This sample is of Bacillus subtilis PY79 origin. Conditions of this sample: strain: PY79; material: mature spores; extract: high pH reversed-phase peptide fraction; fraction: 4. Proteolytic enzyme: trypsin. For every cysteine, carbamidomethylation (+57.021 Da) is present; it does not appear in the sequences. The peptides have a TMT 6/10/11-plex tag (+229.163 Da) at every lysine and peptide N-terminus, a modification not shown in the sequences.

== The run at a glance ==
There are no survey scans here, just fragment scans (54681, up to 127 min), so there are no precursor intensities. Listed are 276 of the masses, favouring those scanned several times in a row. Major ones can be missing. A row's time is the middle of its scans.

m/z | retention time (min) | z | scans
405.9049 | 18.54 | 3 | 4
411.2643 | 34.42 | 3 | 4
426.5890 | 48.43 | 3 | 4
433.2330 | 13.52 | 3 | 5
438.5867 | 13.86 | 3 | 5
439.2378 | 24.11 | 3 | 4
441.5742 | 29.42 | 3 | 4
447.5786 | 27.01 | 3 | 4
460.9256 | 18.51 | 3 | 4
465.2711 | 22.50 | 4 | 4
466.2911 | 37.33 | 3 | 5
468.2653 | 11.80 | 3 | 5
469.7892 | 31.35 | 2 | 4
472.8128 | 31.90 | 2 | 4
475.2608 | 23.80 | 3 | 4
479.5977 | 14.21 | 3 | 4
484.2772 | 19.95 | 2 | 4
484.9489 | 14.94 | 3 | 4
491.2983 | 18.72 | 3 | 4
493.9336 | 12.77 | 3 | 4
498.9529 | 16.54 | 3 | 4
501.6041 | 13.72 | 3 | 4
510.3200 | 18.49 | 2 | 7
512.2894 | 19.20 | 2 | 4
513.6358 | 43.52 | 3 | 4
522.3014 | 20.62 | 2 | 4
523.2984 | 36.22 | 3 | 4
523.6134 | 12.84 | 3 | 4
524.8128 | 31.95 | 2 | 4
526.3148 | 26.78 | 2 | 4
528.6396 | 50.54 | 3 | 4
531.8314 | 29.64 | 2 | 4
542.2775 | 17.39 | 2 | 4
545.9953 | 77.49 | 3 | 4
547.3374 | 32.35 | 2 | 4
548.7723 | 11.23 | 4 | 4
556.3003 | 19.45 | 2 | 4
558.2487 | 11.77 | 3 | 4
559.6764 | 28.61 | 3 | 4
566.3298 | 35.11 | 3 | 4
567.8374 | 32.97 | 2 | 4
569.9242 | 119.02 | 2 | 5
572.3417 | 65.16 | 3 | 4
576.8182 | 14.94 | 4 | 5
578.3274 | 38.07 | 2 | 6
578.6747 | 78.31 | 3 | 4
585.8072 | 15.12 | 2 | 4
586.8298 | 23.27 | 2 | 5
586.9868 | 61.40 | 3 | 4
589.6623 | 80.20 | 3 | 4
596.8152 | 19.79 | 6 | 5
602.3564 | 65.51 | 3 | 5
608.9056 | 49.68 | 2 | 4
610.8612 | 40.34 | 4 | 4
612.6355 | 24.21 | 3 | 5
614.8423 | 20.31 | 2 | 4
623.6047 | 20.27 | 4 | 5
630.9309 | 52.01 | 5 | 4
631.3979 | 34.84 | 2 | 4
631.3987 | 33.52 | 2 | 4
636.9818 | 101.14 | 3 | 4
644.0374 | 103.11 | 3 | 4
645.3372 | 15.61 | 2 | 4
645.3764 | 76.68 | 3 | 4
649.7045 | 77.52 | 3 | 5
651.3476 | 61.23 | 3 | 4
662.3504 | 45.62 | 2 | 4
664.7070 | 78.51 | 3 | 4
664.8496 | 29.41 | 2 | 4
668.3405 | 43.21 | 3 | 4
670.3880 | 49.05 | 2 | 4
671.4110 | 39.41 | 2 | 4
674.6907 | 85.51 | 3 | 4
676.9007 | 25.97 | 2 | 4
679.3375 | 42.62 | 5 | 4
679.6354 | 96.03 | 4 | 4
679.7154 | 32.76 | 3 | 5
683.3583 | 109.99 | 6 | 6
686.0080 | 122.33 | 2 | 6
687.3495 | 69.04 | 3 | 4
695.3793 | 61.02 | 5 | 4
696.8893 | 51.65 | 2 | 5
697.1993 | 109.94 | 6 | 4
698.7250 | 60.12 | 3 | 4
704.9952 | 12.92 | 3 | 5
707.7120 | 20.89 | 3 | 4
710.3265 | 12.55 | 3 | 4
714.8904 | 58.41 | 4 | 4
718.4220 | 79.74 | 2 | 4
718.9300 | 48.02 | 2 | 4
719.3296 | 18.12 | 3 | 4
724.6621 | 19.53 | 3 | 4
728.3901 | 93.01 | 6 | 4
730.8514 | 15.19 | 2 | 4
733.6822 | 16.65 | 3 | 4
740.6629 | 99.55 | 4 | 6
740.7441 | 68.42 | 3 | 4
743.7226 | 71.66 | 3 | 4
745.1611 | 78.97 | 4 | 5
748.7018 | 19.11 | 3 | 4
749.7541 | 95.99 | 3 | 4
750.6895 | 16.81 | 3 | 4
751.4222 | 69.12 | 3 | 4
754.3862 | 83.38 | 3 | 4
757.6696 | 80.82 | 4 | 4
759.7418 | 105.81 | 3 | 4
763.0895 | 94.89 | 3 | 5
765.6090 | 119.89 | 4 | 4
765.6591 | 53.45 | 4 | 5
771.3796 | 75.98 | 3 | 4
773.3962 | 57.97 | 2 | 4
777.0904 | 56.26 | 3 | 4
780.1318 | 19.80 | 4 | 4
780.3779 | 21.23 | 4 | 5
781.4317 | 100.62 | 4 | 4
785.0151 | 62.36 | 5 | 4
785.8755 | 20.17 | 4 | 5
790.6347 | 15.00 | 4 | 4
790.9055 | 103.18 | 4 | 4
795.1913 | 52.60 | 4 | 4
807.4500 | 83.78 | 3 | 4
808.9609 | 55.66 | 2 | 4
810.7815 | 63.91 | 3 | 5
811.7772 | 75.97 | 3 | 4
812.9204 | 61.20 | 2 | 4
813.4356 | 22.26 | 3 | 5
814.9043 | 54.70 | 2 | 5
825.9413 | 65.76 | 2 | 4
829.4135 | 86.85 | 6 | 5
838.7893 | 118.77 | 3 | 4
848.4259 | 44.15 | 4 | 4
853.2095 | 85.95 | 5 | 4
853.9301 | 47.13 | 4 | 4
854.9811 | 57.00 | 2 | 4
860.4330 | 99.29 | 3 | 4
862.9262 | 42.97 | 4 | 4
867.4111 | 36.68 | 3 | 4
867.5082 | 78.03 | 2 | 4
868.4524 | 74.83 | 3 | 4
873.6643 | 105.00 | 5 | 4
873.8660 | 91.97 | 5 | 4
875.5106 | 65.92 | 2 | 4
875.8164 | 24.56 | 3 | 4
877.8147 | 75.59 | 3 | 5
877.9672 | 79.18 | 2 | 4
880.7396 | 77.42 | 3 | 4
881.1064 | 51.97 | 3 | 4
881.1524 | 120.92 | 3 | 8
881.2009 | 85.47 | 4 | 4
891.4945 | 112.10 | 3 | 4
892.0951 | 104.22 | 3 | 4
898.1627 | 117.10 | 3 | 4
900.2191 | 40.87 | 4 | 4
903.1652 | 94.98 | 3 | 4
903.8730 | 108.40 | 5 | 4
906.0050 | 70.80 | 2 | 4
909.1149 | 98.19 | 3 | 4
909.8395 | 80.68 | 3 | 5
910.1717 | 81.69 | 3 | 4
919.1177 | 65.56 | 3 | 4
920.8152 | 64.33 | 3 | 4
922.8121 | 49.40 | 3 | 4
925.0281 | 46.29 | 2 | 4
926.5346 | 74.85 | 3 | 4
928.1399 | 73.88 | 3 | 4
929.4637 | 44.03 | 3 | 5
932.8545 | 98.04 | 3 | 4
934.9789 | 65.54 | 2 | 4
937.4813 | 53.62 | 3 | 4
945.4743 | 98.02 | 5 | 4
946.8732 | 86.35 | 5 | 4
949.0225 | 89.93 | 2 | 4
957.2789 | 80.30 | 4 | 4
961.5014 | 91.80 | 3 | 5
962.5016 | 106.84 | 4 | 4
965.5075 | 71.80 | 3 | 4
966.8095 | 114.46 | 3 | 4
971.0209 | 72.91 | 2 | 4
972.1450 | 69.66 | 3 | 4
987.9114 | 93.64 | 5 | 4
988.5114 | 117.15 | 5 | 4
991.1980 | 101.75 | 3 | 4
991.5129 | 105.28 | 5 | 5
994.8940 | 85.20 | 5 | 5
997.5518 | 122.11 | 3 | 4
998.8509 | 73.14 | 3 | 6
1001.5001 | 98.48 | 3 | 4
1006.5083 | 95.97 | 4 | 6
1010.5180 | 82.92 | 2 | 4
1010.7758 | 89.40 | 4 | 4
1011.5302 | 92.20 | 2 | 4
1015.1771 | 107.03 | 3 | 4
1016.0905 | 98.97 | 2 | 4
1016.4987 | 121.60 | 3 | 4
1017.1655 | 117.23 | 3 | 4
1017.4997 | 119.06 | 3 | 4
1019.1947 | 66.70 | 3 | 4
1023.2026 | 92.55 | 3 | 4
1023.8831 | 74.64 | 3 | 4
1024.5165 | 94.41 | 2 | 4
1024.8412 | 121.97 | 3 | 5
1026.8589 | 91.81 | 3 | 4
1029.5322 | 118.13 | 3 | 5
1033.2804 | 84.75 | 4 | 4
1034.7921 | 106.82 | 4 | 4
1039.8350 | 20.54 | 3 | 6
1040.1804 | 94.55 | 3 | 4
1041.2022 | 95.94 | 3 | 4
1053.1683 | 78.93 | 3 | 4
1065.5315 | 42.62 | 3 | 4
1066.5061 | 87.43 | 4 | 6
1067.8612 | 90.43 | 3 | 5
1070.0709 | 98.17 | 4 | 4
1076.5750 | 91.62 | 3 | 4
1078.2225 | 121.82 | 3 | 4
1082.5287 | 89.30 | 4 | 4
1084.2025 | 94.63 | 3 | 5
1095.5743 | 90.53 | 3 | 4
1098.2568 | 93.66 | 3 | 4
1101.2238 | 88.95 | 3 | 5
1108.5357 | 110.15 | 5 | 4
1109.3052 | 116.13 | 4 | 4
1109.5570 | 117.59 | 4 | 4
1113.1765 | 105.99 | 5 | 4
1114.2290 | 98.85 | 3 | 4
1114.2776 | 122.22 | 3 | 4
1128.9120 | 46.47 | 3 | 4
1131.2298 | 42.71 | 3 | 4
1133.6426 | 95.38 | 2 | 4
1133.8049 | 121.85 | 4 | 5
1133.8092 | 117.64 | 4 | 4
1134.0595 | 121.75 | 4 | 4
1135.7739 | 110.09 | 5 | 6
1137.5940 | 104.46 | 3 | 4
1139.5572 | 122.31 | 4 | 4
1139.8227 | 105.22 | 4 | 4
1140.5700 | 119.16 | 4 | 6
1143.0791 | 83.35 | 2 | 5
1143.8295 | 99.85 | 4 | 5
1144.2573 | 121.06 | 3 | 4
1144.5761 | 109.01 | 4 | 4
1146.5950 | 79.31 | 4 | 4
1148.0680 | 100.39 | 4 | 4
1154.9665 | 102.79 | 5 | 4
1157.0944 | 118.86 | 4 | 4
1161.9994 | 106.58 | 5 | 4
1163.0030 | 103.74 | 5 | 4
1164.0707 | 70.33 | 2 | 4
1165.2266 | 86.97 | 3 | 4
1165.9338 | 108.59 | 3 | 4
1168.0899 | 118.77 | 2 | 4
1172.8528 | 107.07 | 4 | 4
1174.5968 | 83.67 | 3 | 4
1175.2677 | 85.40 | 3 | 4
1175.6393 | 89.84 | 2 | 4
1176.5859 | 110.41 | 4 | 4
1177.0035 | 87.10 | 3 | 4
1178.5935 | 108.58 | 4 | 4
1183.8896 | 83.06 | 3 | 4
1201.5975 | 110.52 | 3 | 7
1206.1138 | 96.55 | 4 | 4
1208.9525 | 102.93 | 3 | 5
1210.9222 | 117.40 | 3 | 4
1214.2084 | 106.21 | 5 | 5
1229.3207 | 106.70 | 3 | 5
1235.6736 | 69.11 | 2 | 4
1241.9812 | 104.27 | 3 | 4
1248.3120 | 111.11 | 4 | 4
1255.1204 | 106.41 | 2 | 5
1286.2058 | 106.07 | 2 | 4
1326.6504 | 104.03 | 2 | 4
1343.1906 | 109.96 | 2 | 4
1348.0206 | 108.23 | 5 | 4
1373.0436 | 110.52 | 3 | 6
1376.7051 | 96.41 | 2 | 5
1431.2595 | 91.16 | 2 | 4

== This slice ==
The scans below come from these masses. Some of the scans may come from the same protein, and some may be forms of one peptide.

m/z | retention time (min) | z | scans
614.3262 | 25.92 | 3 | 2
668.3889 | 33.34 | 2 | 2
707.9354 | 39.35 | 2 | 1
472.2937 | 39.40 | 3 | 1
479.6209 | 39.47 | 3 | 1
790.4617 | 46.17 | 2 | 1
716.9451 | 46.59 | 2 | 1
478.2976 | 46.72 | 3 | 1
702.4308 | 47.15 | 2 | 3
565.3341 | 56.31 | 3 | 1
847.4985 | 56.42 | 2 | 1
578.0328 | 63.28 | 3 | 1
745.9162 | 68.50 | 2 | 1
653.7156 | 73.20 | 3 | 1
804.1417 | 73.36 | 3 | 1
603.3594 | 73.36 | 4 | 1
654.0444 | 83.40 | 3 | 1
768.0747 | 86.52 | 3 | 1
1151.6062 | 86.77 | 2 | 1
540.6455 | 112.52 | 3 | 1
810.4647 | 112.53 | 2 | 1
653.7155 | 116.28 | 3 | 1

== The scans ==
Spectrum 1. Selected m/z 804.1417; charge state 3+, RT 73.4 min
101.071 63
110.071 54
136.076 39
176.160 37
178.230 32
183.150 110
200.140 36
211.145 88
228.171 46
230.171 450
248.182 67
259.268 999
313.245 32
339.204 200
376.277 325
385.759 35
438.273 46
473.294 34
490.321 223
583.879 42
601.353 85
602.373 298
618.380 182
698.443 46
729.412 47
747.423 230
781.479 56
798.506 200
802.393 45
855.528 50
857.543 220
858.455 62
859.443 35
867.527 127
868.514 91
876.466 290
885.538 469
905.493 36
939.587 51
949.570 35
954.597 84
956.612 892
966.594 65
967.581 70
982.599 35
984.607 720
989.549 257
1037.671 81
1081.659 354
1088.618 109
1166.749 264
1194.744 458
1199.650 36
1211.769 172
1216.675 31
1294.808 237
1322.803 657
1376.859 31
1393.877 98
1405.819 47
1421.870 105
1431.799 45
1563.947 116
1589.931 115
Fragment ions: 101.071: immonium Q; 183.150: internal PL-28; 211.145: internal PL; 230.171: cleaved tag; 339.204: internal PLQ; 376.277: y1; 438.273: internal VPLQ; 473.294: y2-17; 490.321: y2; 601.353: y3-17; 618.380: y3; 729.412: y4-18; 747.423: y4; 781.479: b5-17; 798.506: b5; 857.543: a6; 858.455: y5-18; 859.443: y5-17; 867.527: b6-18; 868.514: b6-17; 876.466: y5; 885.538: b6; 956.612: a7; 966.594: b7-18; 967.581: b7-17; 984.607: b7; 989.549: y6; 1081.659: b8; 1088.618: y7; 1166.749: a9; 1194.744: b9; 1199.650: y8-17; 1216.675: y8; 1294.808: a10; 1322.803: b10; 1393.877: a11; 1421.870: b11
First choice: RILGESVPLQVLEEQNK [99%]
Protein: Septum site-determining protein MinD (minD, Q01464)

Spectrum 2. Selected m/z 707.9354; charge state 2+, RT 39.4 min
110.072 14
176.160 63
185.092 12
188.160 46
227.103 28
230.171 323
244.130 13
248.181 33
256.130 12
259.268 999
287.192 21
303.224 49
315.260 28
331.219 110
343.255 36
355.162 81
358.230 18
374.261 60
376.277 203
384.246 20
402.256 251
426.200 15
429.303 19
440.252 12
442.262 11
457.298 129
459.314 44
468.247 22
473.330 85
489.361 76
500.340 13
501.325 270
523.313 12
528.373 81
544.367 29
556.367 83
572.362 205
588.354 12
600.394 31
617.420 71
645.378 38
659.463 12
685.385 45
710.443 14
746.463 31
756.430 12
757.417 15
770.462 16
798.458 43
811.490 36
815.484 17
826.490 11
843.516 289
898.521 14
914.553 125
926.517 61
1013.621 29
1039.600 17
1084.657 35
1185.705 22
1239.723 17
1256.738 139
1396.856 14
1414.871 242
Fragment ions: 227.103: internal PE; 230.171: cleaved tag; 303.224: a1; 331.219: b1; 355.162: internal PEQ; 374.261: a2; 376.277: y1; 384.246: b2-18; 402.256: b2; 426.200: internal APEQ; 468.247: internal PEQI; 473.330: a3; 489.361: y2; 501.325: b3; 544.367: a4; 572.362: b4; 600.394: y3-17; 617.420: y3; 746.463: y4; 770.462: a6; 798.458: b6; 826.490: y5-17; 843.516: y5; 898.521: a7; 914.553: y6; 926.517: b7; 1013.621: y7; 1039.600: b8; 1084.657: y8; 1414.871: precursor
First choice: TAVAPEQIK [99%]
Protein: Septum site-determining protein MinD (minD, Q01464)

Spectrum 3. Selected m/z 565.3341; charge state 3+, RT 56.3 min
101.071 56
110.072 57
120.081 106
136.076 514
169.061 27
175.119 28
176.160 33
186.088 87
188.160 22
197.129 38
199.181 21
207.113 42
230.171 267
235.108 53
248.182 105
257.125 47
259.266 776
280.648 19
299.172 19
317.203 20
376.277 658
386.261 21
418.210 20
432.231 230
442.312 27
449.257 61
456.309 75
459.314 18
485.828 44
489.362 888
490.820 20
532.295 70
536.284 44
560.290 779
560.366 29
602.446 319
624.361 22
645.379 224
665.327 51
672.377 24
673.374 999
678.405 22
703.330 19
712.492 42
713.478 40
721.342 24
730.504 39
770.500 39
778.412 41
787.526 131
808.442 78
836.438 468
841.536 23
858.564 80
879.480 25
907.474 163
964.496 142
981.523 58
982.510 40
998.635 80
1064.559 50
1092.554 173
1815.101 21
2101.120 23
Fragment ions: 101.071: immonium Q; 136.076: immonium Y; 186.088: internal GQ; 207.113: internal YA-28; 230.171: cleaved tag; 235.108: internal YA; 257.125: internal AGQ; 299.172: internal GQI; 317.203: b1; 376.277: y1; 432.231: b2; 489.362: y2; 532.295: a3; 560.290: b3; 602.446: y3; 645.379: a4; 673.374: b4; 712.492: y4-18; 713.478: y4-17; 730.504: y4; 770.500: y5-17; 787.526: y5; 808.442: a5; 836.438: b5; 841.536: y6-17; 858.564: y6; 879.480: a6; 907.474: b6; 964.496: b7; 1064.559: a8; 1092.554: b8
First choice: SDQIYAGQIIK [99%]
Protein: Spore protein YkvP (ykvP, O31681)

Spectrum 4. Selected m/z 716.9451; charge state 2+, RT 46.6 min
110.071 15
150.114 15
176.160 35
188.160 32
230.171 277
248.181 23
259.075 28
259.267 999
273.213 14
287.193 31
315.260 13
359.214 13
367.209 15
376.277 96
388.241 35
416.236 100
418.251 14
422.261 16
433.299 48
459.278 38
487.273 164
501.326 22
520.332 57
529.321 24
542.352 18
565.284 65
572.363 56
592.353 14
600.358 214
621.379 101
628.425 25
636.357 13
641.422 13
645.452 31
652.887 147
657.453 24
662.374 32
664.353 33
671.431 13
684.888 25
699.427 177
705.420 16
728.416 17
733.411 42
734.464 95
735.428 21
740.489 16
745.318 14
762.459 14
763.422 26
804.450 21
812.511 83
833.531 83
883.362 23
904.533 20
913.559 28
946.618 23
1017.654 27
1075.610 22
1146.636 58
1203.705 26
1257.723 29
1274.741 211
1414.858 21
Fragment ions: 230.171: cleaved tag; 287.193: b1; 376.277: y1; 388.241: a2; 416.236: b2; 433.299: y2; 459.278: a3; 487.273: b3; 520.332: y3; 572.363: a4; 600.358: b4; 621.379: y4; 671.431: a5; 699.427: b5; 734.464: y5; 812.511: b6; 833.531: y6; 913.559: b7; 946.618: y7; 1017.654: y8
First choice: GEAIVITSGK [99%]
Protein: Septum site-determining protein MinD (minD, Q01464)

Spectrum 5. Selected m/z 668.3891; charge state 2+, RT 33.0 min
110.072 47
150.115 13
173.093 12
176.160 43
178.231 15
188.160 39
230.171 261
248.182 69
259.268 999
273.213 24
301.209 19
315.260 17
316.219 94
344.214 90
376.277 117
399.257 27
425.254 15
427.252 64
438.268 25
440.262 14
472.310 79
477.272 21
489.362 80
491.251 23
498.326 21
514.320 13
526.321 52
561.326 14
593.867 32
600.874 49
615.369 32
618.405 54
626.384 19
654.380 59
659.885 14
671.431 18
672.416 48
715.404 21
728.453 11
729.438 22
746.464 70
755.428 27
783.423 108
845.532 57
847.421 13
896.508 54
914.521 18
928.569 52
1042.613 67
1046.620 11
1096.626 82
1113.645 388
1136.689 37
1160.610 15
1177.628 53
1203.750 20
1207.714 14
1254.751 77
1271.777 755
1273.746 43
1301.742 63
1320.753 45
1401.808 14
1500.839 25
Fragment ions: 230.171: cleaved tag; 316.219: a1; 344.214: b1; 376.277: y1; 427.252: b2-64; 489.362: y2; 491.251: b2; 526.321: b3-64; 618.405: y3; 654.380: b4-64; 728.453: y4-18; 729.438: y4-17; 746.464: y4; 783.423: b5-64; 845.532: y5; 847.421: b5; 896.508: b6-64; 928.569: y6-64
First choice: NM(ox)VQELK [90%]
Protein: Septum site-determining protein MinD (minD, Q01464)

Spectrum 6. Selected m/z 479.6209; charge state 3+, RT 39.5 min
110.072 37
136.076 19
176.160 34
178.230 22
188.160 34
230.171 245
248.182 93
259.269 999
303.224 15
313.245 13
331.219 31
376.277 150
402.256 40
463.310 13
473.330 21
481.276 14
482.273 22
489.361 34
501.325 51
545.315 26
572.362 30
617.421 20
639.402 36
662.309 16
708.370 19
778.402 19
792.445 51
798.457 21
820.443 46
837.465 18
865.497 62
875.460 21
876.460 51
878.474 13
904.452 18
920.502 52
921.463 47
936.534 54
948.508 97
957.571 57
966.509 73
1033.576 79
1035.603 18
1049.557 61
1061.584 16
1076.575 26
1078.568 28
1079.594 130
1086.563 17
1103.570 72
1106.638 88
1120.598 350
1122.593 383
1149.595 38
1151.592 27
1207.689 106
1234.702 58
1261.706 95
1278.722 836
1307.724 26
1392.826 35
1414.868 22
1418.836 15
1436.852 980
Fragment ions: 230.171: cleaved tag; 303.224: a1; 331.219: b1; 376.277: y1; 402.256: b2; 473.330: a3; 489.361: y2; 501.325: b3; 545.315: y8-17^2; 572.362: b4; 617.421: y3; 792.445: a6; 820.443: b6; 865.497: y5; 920.502: a7; 936.534: y6; 948.508: b7; 1035.603: y7; 1061.584: b8; 1106.638: y8; 1436.852: precursor
First choice: TAVAPEQIK and a sodium ion in place of a proton (+21.982 Da), position not fixed by the fragments [40%]; something else [60%]
Protein: Septum site-determining protein MinD (minD, Q01464), if the peptide is right

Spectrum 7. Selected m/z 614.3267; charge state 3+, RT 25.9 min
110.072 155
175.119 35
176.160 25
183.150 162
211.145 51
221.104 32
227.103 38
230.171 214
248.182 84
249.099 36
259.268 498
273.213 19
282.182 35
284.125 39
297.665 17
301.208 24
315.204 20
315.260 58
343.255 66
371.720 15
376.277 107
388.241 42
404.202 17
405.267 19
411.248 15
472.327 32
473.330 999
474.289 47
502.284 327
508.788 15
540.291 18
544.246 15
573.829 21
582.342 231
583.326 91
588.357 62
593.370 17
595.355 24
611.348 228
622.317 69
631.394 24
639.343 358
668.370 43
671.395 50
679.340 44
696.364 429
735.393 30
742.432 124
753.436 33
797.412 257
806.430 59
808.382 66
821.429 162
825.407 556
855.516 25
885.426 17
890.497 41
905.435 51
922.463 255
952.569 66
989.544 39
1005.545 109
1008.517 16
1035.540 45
Fragment ions: 110.072: immonium H; 183.150: internal PI-28; 211.145: internal PI; 227.103: internal EP; 230.171: cleaved tag; 273.213: a1; 282.182: internal PIA; 284.125: internal GEP; 301.208: b1; 376.277: y1; 388.241: b2; 404.202: b6-18^2; 473.330: y2; 474.289: a3; 502.284: b3; 508.788: y7^2; 544.246: internal PIAM(ox)D; 588.357: y3; 611.348: a4; 622.317: b4-17; 639.343: b4; 668.370: a5; 671.395: y4-64; 679.340: b5-17; 696.364: b5; 735.393: y4; 742.432: y5-64; 797.412: a6; 806.430: y5; 808.382: b6-17; 825.407: b6; 855.516: y6-64; 905.435: b7-17; 922.463: b7; 952.569: y7-64; 1035.540: b8
First choice: ASNHGEPIAM(ox)DPK [99%]
Protein: Septum site-determining protein MinD (minD, Q01464)

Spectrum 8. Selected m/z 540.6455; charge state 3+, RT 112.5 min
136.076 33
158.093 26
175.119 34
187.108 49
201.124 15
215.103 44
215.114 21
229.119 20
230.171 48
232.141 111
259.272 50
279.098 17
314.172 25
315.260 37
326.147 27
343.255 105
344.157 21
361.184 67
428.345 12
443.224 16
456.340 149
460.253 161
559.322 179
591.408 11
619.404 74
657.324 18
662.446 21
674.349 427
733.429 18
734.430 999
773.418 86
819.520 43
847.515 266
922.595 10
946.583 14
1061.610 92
Fragment ions: 136.076: immonium Y; 158.093: y1-17; 175.119: y1; 187.108: internal VD-28; 201.124: internal DL-28; 215.103: internal VD; 215.114: y2-17; 229.119: internal DL; 230.171: cleaved tag; 232.141: y2; 279.098: internal YD; 314.172: internal VDV; 315.260: a1; 343.255: b1; 344.157: y3-17; 361.184: y3; 428.345: a2; 443.224: y4-17; 456.340: b2; 460.253: y4; 559.322: y5; 591.408: a3; 619.404: b3; 657.324: y6-17; 674.349: y6; 734.430: b4; 773.418: y7; 819.520: a5; 847.515: b5; 946.583: b6; 1061.610: b7
First choice: IIYDLVDVVEGR [99%]
Protein: Septum site-determining protein MinD (minD, Q01464)

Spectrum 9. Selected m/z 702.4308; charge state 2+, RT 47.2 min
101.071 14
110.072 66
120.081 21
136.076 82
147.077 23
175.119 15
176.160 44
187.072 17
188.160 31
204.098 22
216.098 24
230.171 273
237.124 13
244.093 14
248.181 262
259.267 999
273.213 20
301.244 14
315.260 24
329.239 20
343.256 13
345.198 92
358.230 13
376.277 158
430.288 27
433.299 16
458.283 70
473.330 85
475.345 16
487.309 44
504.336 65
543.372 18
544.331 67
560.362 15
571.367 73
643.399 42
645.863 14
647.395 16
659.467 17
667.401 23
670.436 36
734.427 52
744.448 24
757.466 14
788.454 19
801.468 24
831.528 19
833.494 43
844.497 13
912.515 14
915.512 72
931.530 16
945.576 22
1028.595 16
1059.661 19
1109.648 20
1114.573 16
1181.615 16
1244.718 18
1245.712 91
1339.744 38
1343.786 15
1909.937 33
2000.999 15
Fragment ions: 230.171: cleaved tag; 345.198: b1; 376.277: y1; 430.288: a2; 458.283: b2; 473.330: y2; 543.372: a3; 560.362: y3; 571.367: b3; 647.395: y4; 670.436: b4; 734.427: y5; 757.466: b5; 833.494: y6; 844.497: b6; 931.530: b7; 1059.661: y8
First choice: DLIVSSSPK [99%]
Protein: Spore protein YkvP (ykvP, O31681)
Probably mixed in: VSQVTGNLTAGQ/2 at m/z 702.39, with 147.077: y1; 204.098: y2; 544.331: b3; 643.399: b4; 744.448: b5; 801.468: b6; 915.512: b7; 1028.595: b8

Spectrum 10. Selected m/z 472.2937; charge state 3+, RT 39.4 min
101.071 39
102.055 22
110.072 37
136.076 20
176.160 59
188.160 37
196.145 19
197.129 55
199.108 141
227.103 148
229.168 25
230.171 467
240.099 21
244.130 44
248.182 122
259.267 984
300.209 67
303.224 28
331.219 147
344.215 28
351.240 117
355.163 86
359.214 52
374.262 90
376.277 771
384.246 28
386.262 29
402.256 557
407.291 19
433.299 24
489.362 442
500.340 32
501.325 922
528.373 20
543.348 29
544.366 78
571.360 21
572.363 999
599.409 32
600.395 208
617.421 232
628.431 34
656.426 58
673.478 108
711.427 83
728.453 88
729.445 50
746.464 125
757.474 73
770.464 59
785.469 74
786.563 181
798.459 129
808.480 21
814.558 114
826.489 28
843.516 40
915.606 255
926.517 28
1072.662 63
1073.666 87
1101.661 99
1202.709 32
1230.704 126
The same neutral mass as scan 2, at another charge and at about the same time. The peaks in common include that scan's b4, b6, b7, y1, y2, y3, y4 and y5.
Fragment ions: 101.071: immonium Q; 102.055: immonium E; 199.108: internal PE-28; 227.103: internal PE; 230.171: cleaved tag; 303.224: a1; 331.219: b1; 355.163: internal PEQ; 374.262: a2; 376.277: y1; 384.246: b2-18; 402.256: b2; 489.362: y2; 501.325: b3; 544.366: a4; 572.363: b4; 599.409: y3-18; 600.395: y3-17; 617.421: y3; 728.453: y4-18; 746.464: y4; 770.464: a6; 798.459: b6; 826.489: y5-17; 843.516: y5; 926.517: b7
First choice: TAVAPEQIK [99%]
Protein: Septum site-determining protein MinD (minD, Q01464)

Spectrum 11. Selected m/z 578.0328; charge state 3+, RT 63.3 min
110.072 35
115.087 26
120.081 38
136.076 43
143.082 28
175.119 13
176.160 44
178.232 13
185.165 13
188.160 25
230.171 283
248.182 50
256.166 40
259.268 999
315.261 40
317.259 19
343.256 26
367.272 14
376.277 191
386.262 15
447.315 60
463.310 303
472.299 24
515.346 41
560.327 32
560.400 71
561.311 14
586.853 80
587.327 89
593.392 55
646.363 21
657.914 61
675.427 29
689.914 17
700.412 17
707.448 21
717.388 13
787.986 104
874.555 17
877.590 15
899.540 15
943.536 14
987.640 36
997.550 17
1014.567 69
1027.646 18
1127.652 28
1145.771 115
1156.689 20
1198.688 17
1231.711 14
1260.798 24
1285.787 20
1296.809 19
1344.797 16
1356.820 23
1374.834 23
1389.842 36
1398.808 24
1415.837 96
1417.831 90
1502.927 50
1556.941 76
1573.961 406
Fragment ions: 230.171: cleaved tag; 315.261: a1; 343.256: b1; 376.277: y1; 447.315: y2; 472.299: b2; 560.400: y3; 586.853: b6^2; 587.327: b3; 675.427: y4; 700.412: b4; 1145.771: y6; 1260.798: y7; 1285.787: b7; 1356.820: b8; 1389.842: y8
First choice: LEDIKDIAK [99%]
Protein: Uncharacterized N-acetyltransferase YuaI (yuaI, O32075)

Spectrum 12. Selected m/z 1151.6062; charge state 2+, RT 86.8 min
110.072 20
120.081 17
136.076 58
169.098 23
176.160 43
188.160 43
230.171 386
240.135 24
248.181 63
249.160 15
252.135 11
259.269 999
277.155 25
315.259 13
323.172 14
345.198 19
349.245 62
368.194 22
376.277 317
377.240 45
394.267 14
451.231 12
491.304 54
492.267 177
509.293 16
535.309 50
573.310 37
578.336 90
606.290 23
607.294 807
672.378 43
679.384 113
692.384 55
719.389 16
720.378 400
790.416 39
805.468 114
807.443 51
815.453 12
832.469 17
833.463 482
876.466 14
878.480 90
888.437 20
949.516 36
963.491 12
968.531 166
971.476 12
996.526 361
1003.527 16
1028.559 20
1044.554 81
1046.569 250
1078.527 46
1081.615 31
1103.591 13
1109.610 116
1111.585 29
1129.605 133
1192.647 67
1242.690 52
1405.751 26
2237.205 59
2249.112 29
Fragment ions: 120.081: immonium F; 136.076: immonium Y; 169.098: internal PA; 230.171: cleaved tag; 240.135: internal PAA; 249.160: internal LY-28; 277.155: internal LY; 349.245: a1; 368.194: internal PAAQ; 376.277: y1; 377.240: b1; 491.304: y2; 492.267: b2; 578.336: y3; 607.294: b3; 679.384: y4; 692.384: a4; 720.378: b4; 790.416: y5-17; 805.468: a5; 807.443: y5; 815.453: b5-18; 833.463: b5; 878.480: y6; 949.516: y7; 963.491: y15^2; 968.531: a6; 996.526: b6; 1028.559: y8-18; 1046.569: y8; 1081.615: a7; 1109.610: b7; 1129.605: y9-64; 1192.647: b8-64; 1242.690: y10-64; 1405.751: y11-64
First choice: FDDLLYLM(ox)PAAQTSDK [99%]
Protein: Septum site-determining protein MinD (minD, Q01464)

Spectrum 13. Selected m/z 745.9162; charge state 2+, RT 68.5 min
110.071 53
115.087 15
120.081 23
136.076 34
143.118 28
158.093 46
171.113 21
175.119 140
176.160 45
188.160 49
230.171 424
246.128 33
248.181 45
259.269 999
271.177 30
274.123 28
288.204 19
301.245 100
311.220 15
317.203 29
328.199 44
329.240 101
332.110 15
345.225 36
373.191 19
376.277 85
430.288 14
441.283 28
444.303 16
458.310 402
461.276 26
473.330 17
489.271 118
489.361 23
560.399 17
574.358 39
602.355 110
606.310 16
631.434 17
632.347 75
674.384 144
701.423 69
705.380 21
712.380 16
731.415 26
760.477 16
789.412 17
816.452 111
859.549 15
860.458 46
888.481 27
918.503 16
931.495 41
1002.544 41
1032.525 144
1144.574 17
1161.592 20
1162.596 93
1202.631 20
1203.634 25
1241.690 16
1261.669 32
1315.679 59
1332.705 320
Fragment ions: 158.093: y1-17; 175.119: y1; 230.171: cleaved tag; 271.177: y2-17; 288.204: y2; 301.245: a1; 328.199: y3-17; 329.240: b1; 332.110: internal DTD; 345.225: y3; 373.191: internal CLV; 441.283: y4-17; 458.310: y4; 461.276: a2; 489.271: b2; 574.358: a3; 602.355: b3; 674.384: y6; 701.423: b4; 789.412: y7; 816.452: b5; 888.481: y8; 1032.525: b7; 1144.574: y10-17; 1161.592: y10; 1162.596: y10 isotope; 1202.631: b9; 1203.634: b9 isotope
First choice: VCLVDTDIGLR with an M+1 precursor [99%]
Protein: Septum site-determining protein MinD (minD, Q01464)

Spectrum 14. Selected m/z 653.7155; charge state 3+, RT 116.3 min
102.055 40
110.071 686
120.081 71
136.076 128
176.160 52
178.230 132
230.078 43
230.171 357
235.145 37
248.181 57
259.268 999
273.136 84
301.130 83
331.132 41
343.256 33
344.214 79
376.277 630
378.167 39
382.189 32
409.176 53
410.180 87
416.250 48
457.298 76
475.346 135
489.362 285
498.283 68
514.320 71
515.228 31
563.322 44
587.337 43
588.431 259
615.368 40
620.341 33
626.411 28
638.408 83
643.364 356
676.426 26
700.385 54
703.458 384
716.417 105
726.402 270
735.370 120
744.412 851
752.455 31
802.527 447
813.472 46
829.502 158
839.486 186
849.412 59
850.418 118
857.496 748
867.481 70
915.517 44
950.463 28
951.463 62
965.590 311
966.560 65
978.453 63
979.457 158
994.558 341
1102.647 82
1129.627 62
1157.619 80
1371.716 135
Fragment ions: 102.055: immonium E; 110.071: immonium H; 136.076: immonium Y; 230.171: cleaved tag; 273.136: internal HY-28; 301.130: internal HY; 344.214: b1; 376.277: y1; 378.167: internal YVD; 457.298: b2; 489.362: y2; 514.320: b3; 515.228: internal HYVD; 588.431: y3; 615.368: a4; 620.341: b9-17^2; 643.364: b4; 703.458: y4; 716.417: a5; 726.402: b5-18; 744.412: b5; 802.527: y5; 829.502: a6; 839.486: b6-18; 857.496: b6; 965.590: y6; 966.560: a7; 994.558: b7; 1102.647: y7; 1129.627: a8; 1157.619: b8; 1371.716: b10
First choice: NLGETIHYVDVLK [99%]
Protein: Spore protein YkvP (ykvP, O31681)

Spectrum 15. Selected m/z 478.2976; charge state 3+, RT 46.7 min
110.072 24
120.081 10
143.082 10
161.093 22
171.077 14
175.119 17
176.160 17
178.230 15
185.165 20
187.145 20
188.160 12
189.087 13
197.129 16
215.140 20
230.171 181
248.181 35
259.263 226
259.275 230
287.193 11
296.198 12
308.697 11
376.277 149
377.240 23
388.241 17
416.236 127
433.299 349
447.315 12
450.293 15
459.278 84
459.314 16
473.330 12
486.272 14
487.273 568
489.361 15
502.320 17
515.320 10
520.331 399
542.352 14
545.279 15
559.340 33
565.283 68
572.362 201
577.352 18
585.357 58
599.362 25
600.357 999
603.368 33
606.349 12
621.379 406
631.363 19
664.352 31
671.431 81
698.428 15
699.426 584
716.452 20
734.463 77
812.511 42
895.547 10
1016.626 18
Same neutral mass as scan 4, at another charge and at about the same time. Shared peaks include scan 4's b4, b5, b6, y1, y2, y3, y4 and y5.
Fragment ions: 161.093: internal TS-28; 171.077: internal TS-18; 187.145: internal IT-28; 189.087: internal TS; 197.129: internal IT-18; 215.140: internal IT; 230.171: cleaved tag; 287.193: b1; 376.277: y1; 388.241: a2; 416.236: b2; 433.299: y2; 459.278: a3; 487.273: b3; 502.320: y3-18; 520.331: y3; 572.362: a4; 600.357: b4; 603.368: y4-18; 621.379: y4; 671.431: a5; 699.426: b5; 716.452: y5-18; 734.463: y5; 812.511: b6; 895.547: b7-18
First choice: GEAIVITSGK [99%]
Protein: Septum site-determining protein MinD (minD, Q01464)

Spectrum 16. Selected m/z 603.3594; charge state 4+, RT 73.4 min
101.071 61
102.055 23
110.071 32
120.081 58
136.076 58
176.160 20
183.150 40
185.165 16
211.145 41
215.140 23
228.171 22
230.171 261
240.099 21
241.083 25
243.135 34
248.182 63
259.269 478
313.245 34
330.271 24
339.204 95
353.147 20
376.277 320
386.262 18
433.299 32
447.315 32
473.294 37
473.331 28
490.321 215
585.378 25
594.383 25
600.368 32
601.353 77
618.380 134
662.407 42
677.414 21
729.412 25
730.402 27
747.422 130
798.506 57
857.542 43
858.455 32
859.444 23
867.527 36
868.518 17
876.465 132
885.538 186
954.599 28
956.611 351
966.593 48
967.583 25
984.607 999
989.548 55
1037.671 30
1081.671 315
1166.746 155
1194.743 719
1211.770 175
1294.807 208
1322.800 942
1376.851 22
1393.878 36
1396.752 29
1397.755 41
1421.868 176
Same neutral mass as scan 1, at another charge and at about the same time. The peaks in common include scan 1's b10, b11, y1, y2, y3, y4, y5 and y6.
Fragment ions: 101.071: immonium Q; 102.055: immonium E; 183.150: internal PL-28; 211.145: internal PL; 215.140: internal LE-28; 230.171: cleaved tag; 243.135: internal LE; 339.204: internal PLQ; 376.277: y1; 473.294: y2-17; 490.321: y2; 600.368: y3-18; 601.353: y3-17; 618.380: y3; 729.412: y4-18; 730.402: y4-17; 747.422: y4; 798.506: b5; 857.542: a6; 858.455: y5-18; 859.444: y5-17; 867.527: b6-18; 868.518: b6-17; 876.465: y5; 885.538: b6; 956.611: a7; 966.593: b7-18; 967.583: b7-17; 984.607: b7; 989.548: y6; 1166.746: a9; 1194.743: b9; 1294.807: a10; 1322.800: b10; 1393.878: a11; 1421.868: b11
First choice: RILGESVPLQVLEEQNK [99%]
Protein: Septum site-determining protein MinD (minD, Q01464)

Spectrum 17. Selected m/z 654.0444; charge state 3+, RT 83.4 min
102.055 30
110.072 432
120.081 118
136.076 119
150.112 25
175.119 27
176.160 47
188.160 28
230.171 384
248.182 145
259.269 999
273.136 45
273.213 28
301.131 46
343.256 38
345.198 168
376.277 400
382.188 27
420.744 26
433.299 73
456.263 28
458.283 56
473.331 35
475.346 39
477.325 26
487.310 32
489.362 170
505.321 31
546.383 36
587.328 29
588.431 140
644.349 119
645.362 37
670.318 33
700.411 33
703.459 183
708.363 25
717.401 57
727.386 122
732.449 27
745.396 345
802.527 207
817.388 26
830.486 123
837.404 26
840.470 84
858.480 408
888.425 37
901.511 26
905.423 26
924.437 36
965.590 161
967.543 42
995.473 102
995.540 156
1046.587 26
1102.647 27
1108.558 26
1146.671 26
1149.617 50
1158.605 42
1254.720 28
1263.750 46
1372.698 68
Against scan 14, this peptide measures about 0.99 Da heavier. Shared peaks include that scan's y1, y2, y3, y4, y5, y6 and y7. Shifted by that mass: that scan's b1 to 345.198, b2 to 458.283, b4 to 644.349, b5 to 745.396, b6 to 858.480.
Fragment ions: 102.055: immonium E; 110.072: immonium H; 136.076: immonium Y; 230.171: cleaved tag; 273.136: internal HY-28; 301.131: internal HY; 345.198: b1; 376.277: y1; 458.283: b2; 487.310: a3; 489.362: y2; 588.431: y3; 644.349: b4; 703.459: y4; 717.401: a5; 727.386: b5-18; 745.396: b5; 802.527: y5; 830.486: a6; 840.470: b6-18; 858.480: b6; 965.590: y6; 967.543: a7; 995.540: b7; 1102.647: y7; 1158.605: b8; 1372.698: b10
First choice: N(deam)LGETIHYVDVLK [98%]
Protein: Spore protein YkvP (ykvP, O31681)

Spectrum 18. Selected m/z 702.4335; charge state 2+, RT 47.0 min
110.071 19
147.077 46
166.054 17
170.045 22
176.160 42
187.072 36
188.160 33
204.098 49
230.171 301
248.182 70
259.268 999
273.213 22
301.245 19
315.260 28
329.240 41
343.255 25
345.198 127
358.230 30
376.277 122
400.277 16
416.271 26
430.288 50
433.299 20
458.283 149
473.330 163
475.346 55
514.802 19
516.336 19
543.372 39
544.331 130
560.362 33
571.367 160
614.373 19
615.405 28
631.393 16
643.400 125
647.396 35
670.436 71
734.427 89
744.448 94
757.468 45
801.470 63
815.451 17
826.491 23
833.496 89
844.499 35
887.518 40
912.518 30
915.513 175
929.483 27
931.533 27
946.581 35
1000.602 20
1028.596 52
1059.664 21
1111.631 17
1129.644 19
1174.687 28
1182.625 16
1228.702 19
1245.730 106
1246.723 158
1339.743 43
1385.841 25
Same precursor as scan 9 and at about the same time. Shared peaks include that scan's b7, y1, y2, y3, y4, y5, y6 and y8.
Fragment ions: 230.171: cleaved tag; 345.198: b1; 376.277: y1; 430.288: a2; 458.283: b2; 473.330: y2; 543.372: a3; 560.362: y3; 571.367: b3; 647.396: y4; 670.436: b4; 734.427: y5; 757.468: b5; 826.491: b6-18; 833.496: y6; 844.499: b6; 931.533: b7; 946.581: y7; 1059.664: y8
First choice: DLIVSSSPK [90%]
Protein: Spore protein YkvP (ykvP, O31681)
Probably mixed in: VSQVTGNLTAGQ/2 at m/z 702.39, with 147.077: y1; 204.098: y2; 416.271: b2; 544.331: b3; 643.400: b4; 744.448: b5; 801.470: b6; 915.513: b7; 1028.596: b8; 1129.644: b9

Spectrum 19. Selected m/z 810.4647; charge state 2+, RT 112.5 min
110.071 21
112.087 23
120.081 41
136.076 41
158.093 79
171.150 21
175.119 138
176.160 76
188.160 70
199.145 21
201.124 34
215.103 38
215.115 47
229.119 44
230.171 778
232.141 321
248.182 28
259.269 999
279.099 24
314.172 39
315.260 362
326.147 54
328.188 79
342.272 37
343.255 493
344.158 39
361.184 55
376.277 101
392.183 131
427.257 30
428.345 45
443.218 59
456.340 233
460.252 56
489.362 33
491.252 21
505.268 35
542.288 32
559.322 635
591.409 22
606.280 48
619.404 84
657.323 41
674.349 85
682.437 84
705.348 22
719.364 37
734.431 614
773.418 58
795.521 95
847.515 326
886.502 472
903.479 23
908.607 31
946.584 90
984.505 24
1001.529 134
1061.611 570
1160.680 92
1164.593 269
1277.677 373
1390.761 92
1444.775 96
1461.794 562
The same neutral mass as scan 8, at another charge and at about the same time. Recurring here: that scan's b7, y1, y2, y3, y4, y5, y6 and y7.
Fragment ions: 112.087: immonium R-17; 136.076: immonium Y; 158.093: y1-17; 171.150: internal VV-28; 175.119: y1; 199.145: internal VV; 201.124: internal DL-28; 215.103: internal VD; 215.115: y2-17; 229.119: internal DL; 230.171: cleaved tag; 232.141: y2; 279.099: internal YD; 314.172: internal VDV; 315.260: a1; 328.188: internal DLV; 343.255: b1; 344.158: y3-17; 361.184: y3; 392.183: internal IYD; 427.257: internal LVDV; 428.345: a2; 443.218: internal DLVD; 456.340: b2; 460.252: y4; 491.252: internal YDLV; 505.268: internal IYDL; 559.322: y5; 591.409: a3; 619.404: b3; 657.323: y6-17; 674.349: y6; 734.431: b4; 773.418: y7; 847.515: b5; 886.502: y8; 946.584: b6; 984.505: y9-17; 1001.529: y9; 1061.611: b7; 1160.680: b8; 1164.593: y10; 1277.677: y11
First choice: IIYDLVDVVEGR [99%]
Protein: Septum site-determining protein MinD (minD, Q01464)

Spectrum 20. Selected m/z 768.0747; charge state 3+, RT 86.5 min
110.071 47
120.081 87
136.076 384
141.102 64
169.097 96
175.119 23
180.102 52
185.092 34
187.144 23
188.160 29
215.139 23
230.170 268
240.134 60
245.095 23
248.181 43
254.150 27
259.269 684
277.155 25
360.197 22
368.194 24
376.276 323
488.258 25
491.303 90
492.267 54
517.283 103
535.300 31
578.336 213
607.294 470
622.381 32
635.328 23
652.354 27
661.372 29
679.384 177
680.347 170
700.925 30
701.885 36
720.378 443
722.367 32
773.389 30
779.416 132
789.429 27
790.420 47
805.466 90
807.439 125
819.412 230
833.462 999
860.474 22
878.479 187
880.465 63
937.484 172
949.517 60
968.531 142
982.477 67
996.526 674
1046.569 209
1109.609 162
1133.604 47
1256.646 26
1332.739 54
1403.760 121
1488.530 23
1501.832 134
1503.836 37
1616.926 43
Same neutral mass as scan 12, in a different charge state and at about the same time. The peaks in common include that scan's y1, y2, y3, y4, y5, y6, y7 and y8.
Fragment ions: 120.081: immonium F; 136.076: immonium Y; 141.102: internal PA-28; 169.097: internal PA; 230.170: cleaved tag; 240.134: internal PAA; 245.095: internal M(ox)P; 277.155: internal LY; 368.194: internal PAAQ; 376.276: y1; 491.303: y2; 492.267: b2; 578.336: y3; 607.294: b3; 661.372: y4-18; 679.384: y4; 720.378: b4; 789.429: y5-18; 790.420: y5-17; 805.466: a5; 807.439: y5; 833.462: b5; 860.474: y6-18; 878.479: y6; 949.517: y7; 968.531: a6; 996.526: b6; 1046.569: y8; 1109.609: b7; 1256.646: b8
First choice: FDDLLYLM(ox)PAAQTSDK [99%]
Protein: Septum site-determining protein MinD (minD, Q01464)

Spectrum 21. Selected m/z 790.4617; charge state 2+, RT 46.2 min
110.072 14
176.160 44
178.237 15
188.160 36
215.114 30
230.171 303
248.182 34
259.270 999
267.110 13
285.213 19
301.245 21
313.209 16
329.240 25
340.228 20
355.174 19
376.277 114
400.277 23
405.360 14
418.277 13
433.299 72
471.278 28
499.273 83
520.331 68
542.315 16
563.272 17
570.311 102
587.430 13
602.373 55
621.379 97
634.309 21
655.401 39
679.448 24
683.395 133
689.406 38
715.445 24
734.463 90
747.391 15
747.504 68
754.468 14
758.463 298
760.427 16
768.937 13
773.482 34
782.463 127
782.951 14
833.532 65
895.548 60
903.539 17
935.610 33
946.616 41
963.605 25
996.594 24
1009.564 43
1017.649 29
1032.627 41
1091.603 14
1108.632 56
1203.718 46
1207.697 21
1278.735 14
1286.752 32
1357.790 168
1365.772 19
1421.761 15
Relative to scan 4, the neutral mass is about 147.03 Da heavier. Shared peaks include scan 4's y1, y2, y3, y4, y5, y6, y7 and y8. Shifted by that mass: scan 4's b2 to 563.272 (b3 here), b3 to 634.309 (b4 here), b4 to 747.391 (b5 here).
Fragment ions: 230.171: cleaved tag; 376.277: y1; 433.299: y2; 499.273: b3-64; 520.331: y3; 563.272: b3; 570.311: b4-64; 621.379: y4; 634.309: b4; 683.395: b5-64; 734.463: y5; 747.391: b5; 758.463: precursor-64^2; 782.463: b6-64; 833.532: y6; 895.548: b7-64; 946.616: y7; 996.594: b8-64; 1017.649: y8; 1203.718: y10
First choice: M(ox)GEAIVITSGK [99%]
Protein: Septum site-determining protein MinD (minD, Q01464)

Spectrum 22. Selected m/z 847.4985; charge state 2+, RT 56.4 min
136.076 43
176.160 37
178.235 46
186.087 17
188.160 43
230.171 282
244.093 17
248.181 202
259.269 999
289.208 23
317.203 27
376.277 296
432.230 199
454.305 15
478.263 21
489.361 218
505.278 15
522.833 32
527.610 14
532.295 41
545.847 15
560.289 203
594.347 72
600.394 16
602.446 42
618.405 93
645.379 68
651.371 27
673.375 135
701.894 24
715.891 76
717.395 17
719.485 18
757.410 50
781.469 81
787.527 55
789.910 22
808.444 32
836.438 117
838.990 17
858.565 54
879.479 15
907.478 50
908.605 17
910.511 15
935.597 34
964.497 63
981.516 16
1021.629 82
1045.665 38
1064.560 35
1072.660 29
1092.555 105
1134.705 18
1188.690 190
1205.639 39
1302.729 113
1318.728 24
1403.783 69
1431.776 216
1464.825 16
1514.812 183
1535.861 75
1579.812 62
Same neutral mass as scan 3, at another charge and at about the same time. The peaks in common include scan 3's b6, b7, b8, y1, y2, y3, y5 and y6.
Fragment ions: 136.076: immonium Y; 230.171: cleaved tag; 289.208: a1; 317.203: b1; 376.277: y1; 432.230: b2; 489.361: y2; 532.295: a3; 560.289: b3; 602.446: y3; 645.379: a4; 673.375: b4; 787.527: y5; 808.444: a5; 836.438: b5; 838.990: precursor-17^2; 858.565: y6; 879.479: a6; 907.478: b6; 964.497: b7; 1021.629: y7; 1064.560: a8; 1092.555: b8; 1134.705: y8; 1205.639: b9; 1318.728: b10
First choice: SDQIYAGQIIK [99%]
Protein: Spore protein YkvP (ykvP, O31681)

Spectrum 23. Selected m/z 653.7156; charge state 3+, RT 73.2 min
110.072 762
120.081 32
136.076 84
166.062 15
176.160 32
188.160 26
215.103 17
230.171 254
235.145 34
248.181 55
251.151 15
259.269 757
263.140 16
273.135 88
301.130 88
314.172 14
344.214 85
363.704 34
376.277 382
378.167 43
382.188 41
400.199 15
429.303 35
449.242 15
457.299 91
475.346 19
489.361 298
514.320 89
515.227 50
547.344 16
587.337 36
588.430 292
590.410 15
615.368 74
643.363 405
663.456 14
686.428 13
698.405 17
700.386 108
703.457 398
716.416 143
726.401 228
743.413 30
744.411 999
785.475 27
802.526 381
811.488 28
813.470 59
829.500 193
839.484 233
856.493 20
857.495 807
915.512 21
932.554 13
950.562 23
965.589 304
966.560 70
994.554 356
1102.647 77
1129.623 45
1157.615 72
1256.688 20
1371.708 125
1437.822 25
The same precursor as scan 14, but 43 min earlier. Shared peaks include that scan's b10, y1, y2, y3, y4, y5, y6 and y7.
Fragment ions: 110.072: immonium H; 136.076: immonium Y; 215.103: internal VD; 230.171: cleaved tag; 235.145: internal YV-28; 251.151: internal IH; 263.140: internal YV; 273.135: internal HY-28; 301.130: internal HY; 314.172: internal VDV; 344.214: b1; 376.277: y1; 378.167: internal YVD; 400.199: internal HYV; 429.303: a2; 457.299: b2; 489.361: y2; 514.320: b3; 515.227: internal HYVD; 588.430: y3; 615.368: a4; 643.363: b4; 686.428: y4-17; 703.457: y4; 716.416: a5; 726.401: b5-18; 743.413: y11-17^2; 744.411: b5; 802.526: y5; 829.500: a6; 839.484: b6-18; 857.495: b6; 965.589: y6; 966.560: a7; 994.554: b7; 1102.647: y7; 1129.623: a8; 1157.615: b8; 1256.688: b9; 1371.708: b10
First choice: NLGETIHYVDVLK [99%]
Protein: Spore protein YkvP (ykvP, O31681)

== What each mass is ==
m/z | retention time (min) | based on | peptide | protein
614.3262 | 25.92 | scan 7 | ASNHGEPIAM(ox)DPK | minD
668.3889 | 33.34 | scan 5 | NM(ox)VQELK | minD
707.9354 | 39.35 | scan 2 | TAVAPEQIK | minD
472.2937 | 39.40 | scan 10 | TAVAPEQIK | minD
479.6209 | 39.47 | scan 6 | TAVAPEQIK + a sodium ion in place of a proton (+21.982 Da) (site open) (only a guess) | minD, if the peptide is right
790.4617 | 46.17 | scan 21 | M(ox)GEAIVITSGK | minD
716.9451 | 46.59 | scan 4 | GEAIVITSGK | minD
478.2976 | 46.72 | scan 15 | GEAIVITSGK | minD
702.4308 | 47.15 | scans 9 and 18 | DLIVSSSPK | ykvP
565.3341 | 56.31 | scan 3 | SDQIYAGQIIK | ykvP
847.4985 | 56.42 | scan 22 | SDQIYAGQIIK | ykvP
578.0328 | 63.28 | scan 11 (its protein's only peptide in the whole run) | LEDIKDIAK | yuaI (rests on one peptide)
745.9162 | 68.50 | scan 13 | VCLVDTDIGLR with an M+1 precursor | minD
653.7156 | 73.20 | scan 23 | NLGETIHYVDVLK | ykvP
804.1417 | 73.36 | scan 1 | RILGESVPLQVLEEQNK | minD
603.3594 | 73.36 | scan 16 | RILGESVPLQVLEEQNK | minD
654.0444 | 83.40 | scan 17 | N(deam)LGETIHYVDVLK | ykvP
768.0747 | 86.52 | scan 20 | FDDLLYLM(ox)PAAQTSDK | minD
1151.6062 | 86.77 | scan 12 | FDDLLYLM(ox)PAAQTSDK | minD
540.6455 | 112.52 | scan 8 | IIYDLVDVVEGR | minD
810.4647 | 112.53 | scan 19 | IIYDLVDVVEGR | minD
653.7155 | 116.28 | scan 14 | NLGETIHYVDVLK | ykvP

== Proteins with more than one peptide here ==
- Scans 1, 2, 4, 5, 7, 8, 10, 12, 13, 15, 16, 19, 20 and 21: 9 peptides of Septum site-determining protein MinD (minD, Q01464). These scans cover residues 1-11, 34-44, 56-67, 80-111, 213-225 and 238-254 of its 268 residues. Scan 6 may belong here too.
- Scans 3, 9, 14, 17, 18, 22 and 23: 3 peptides of Spore protein YkvP (ykvP, O31681). These scans cover residues 268-276, 327-339 and 375-385 of its 399 residues.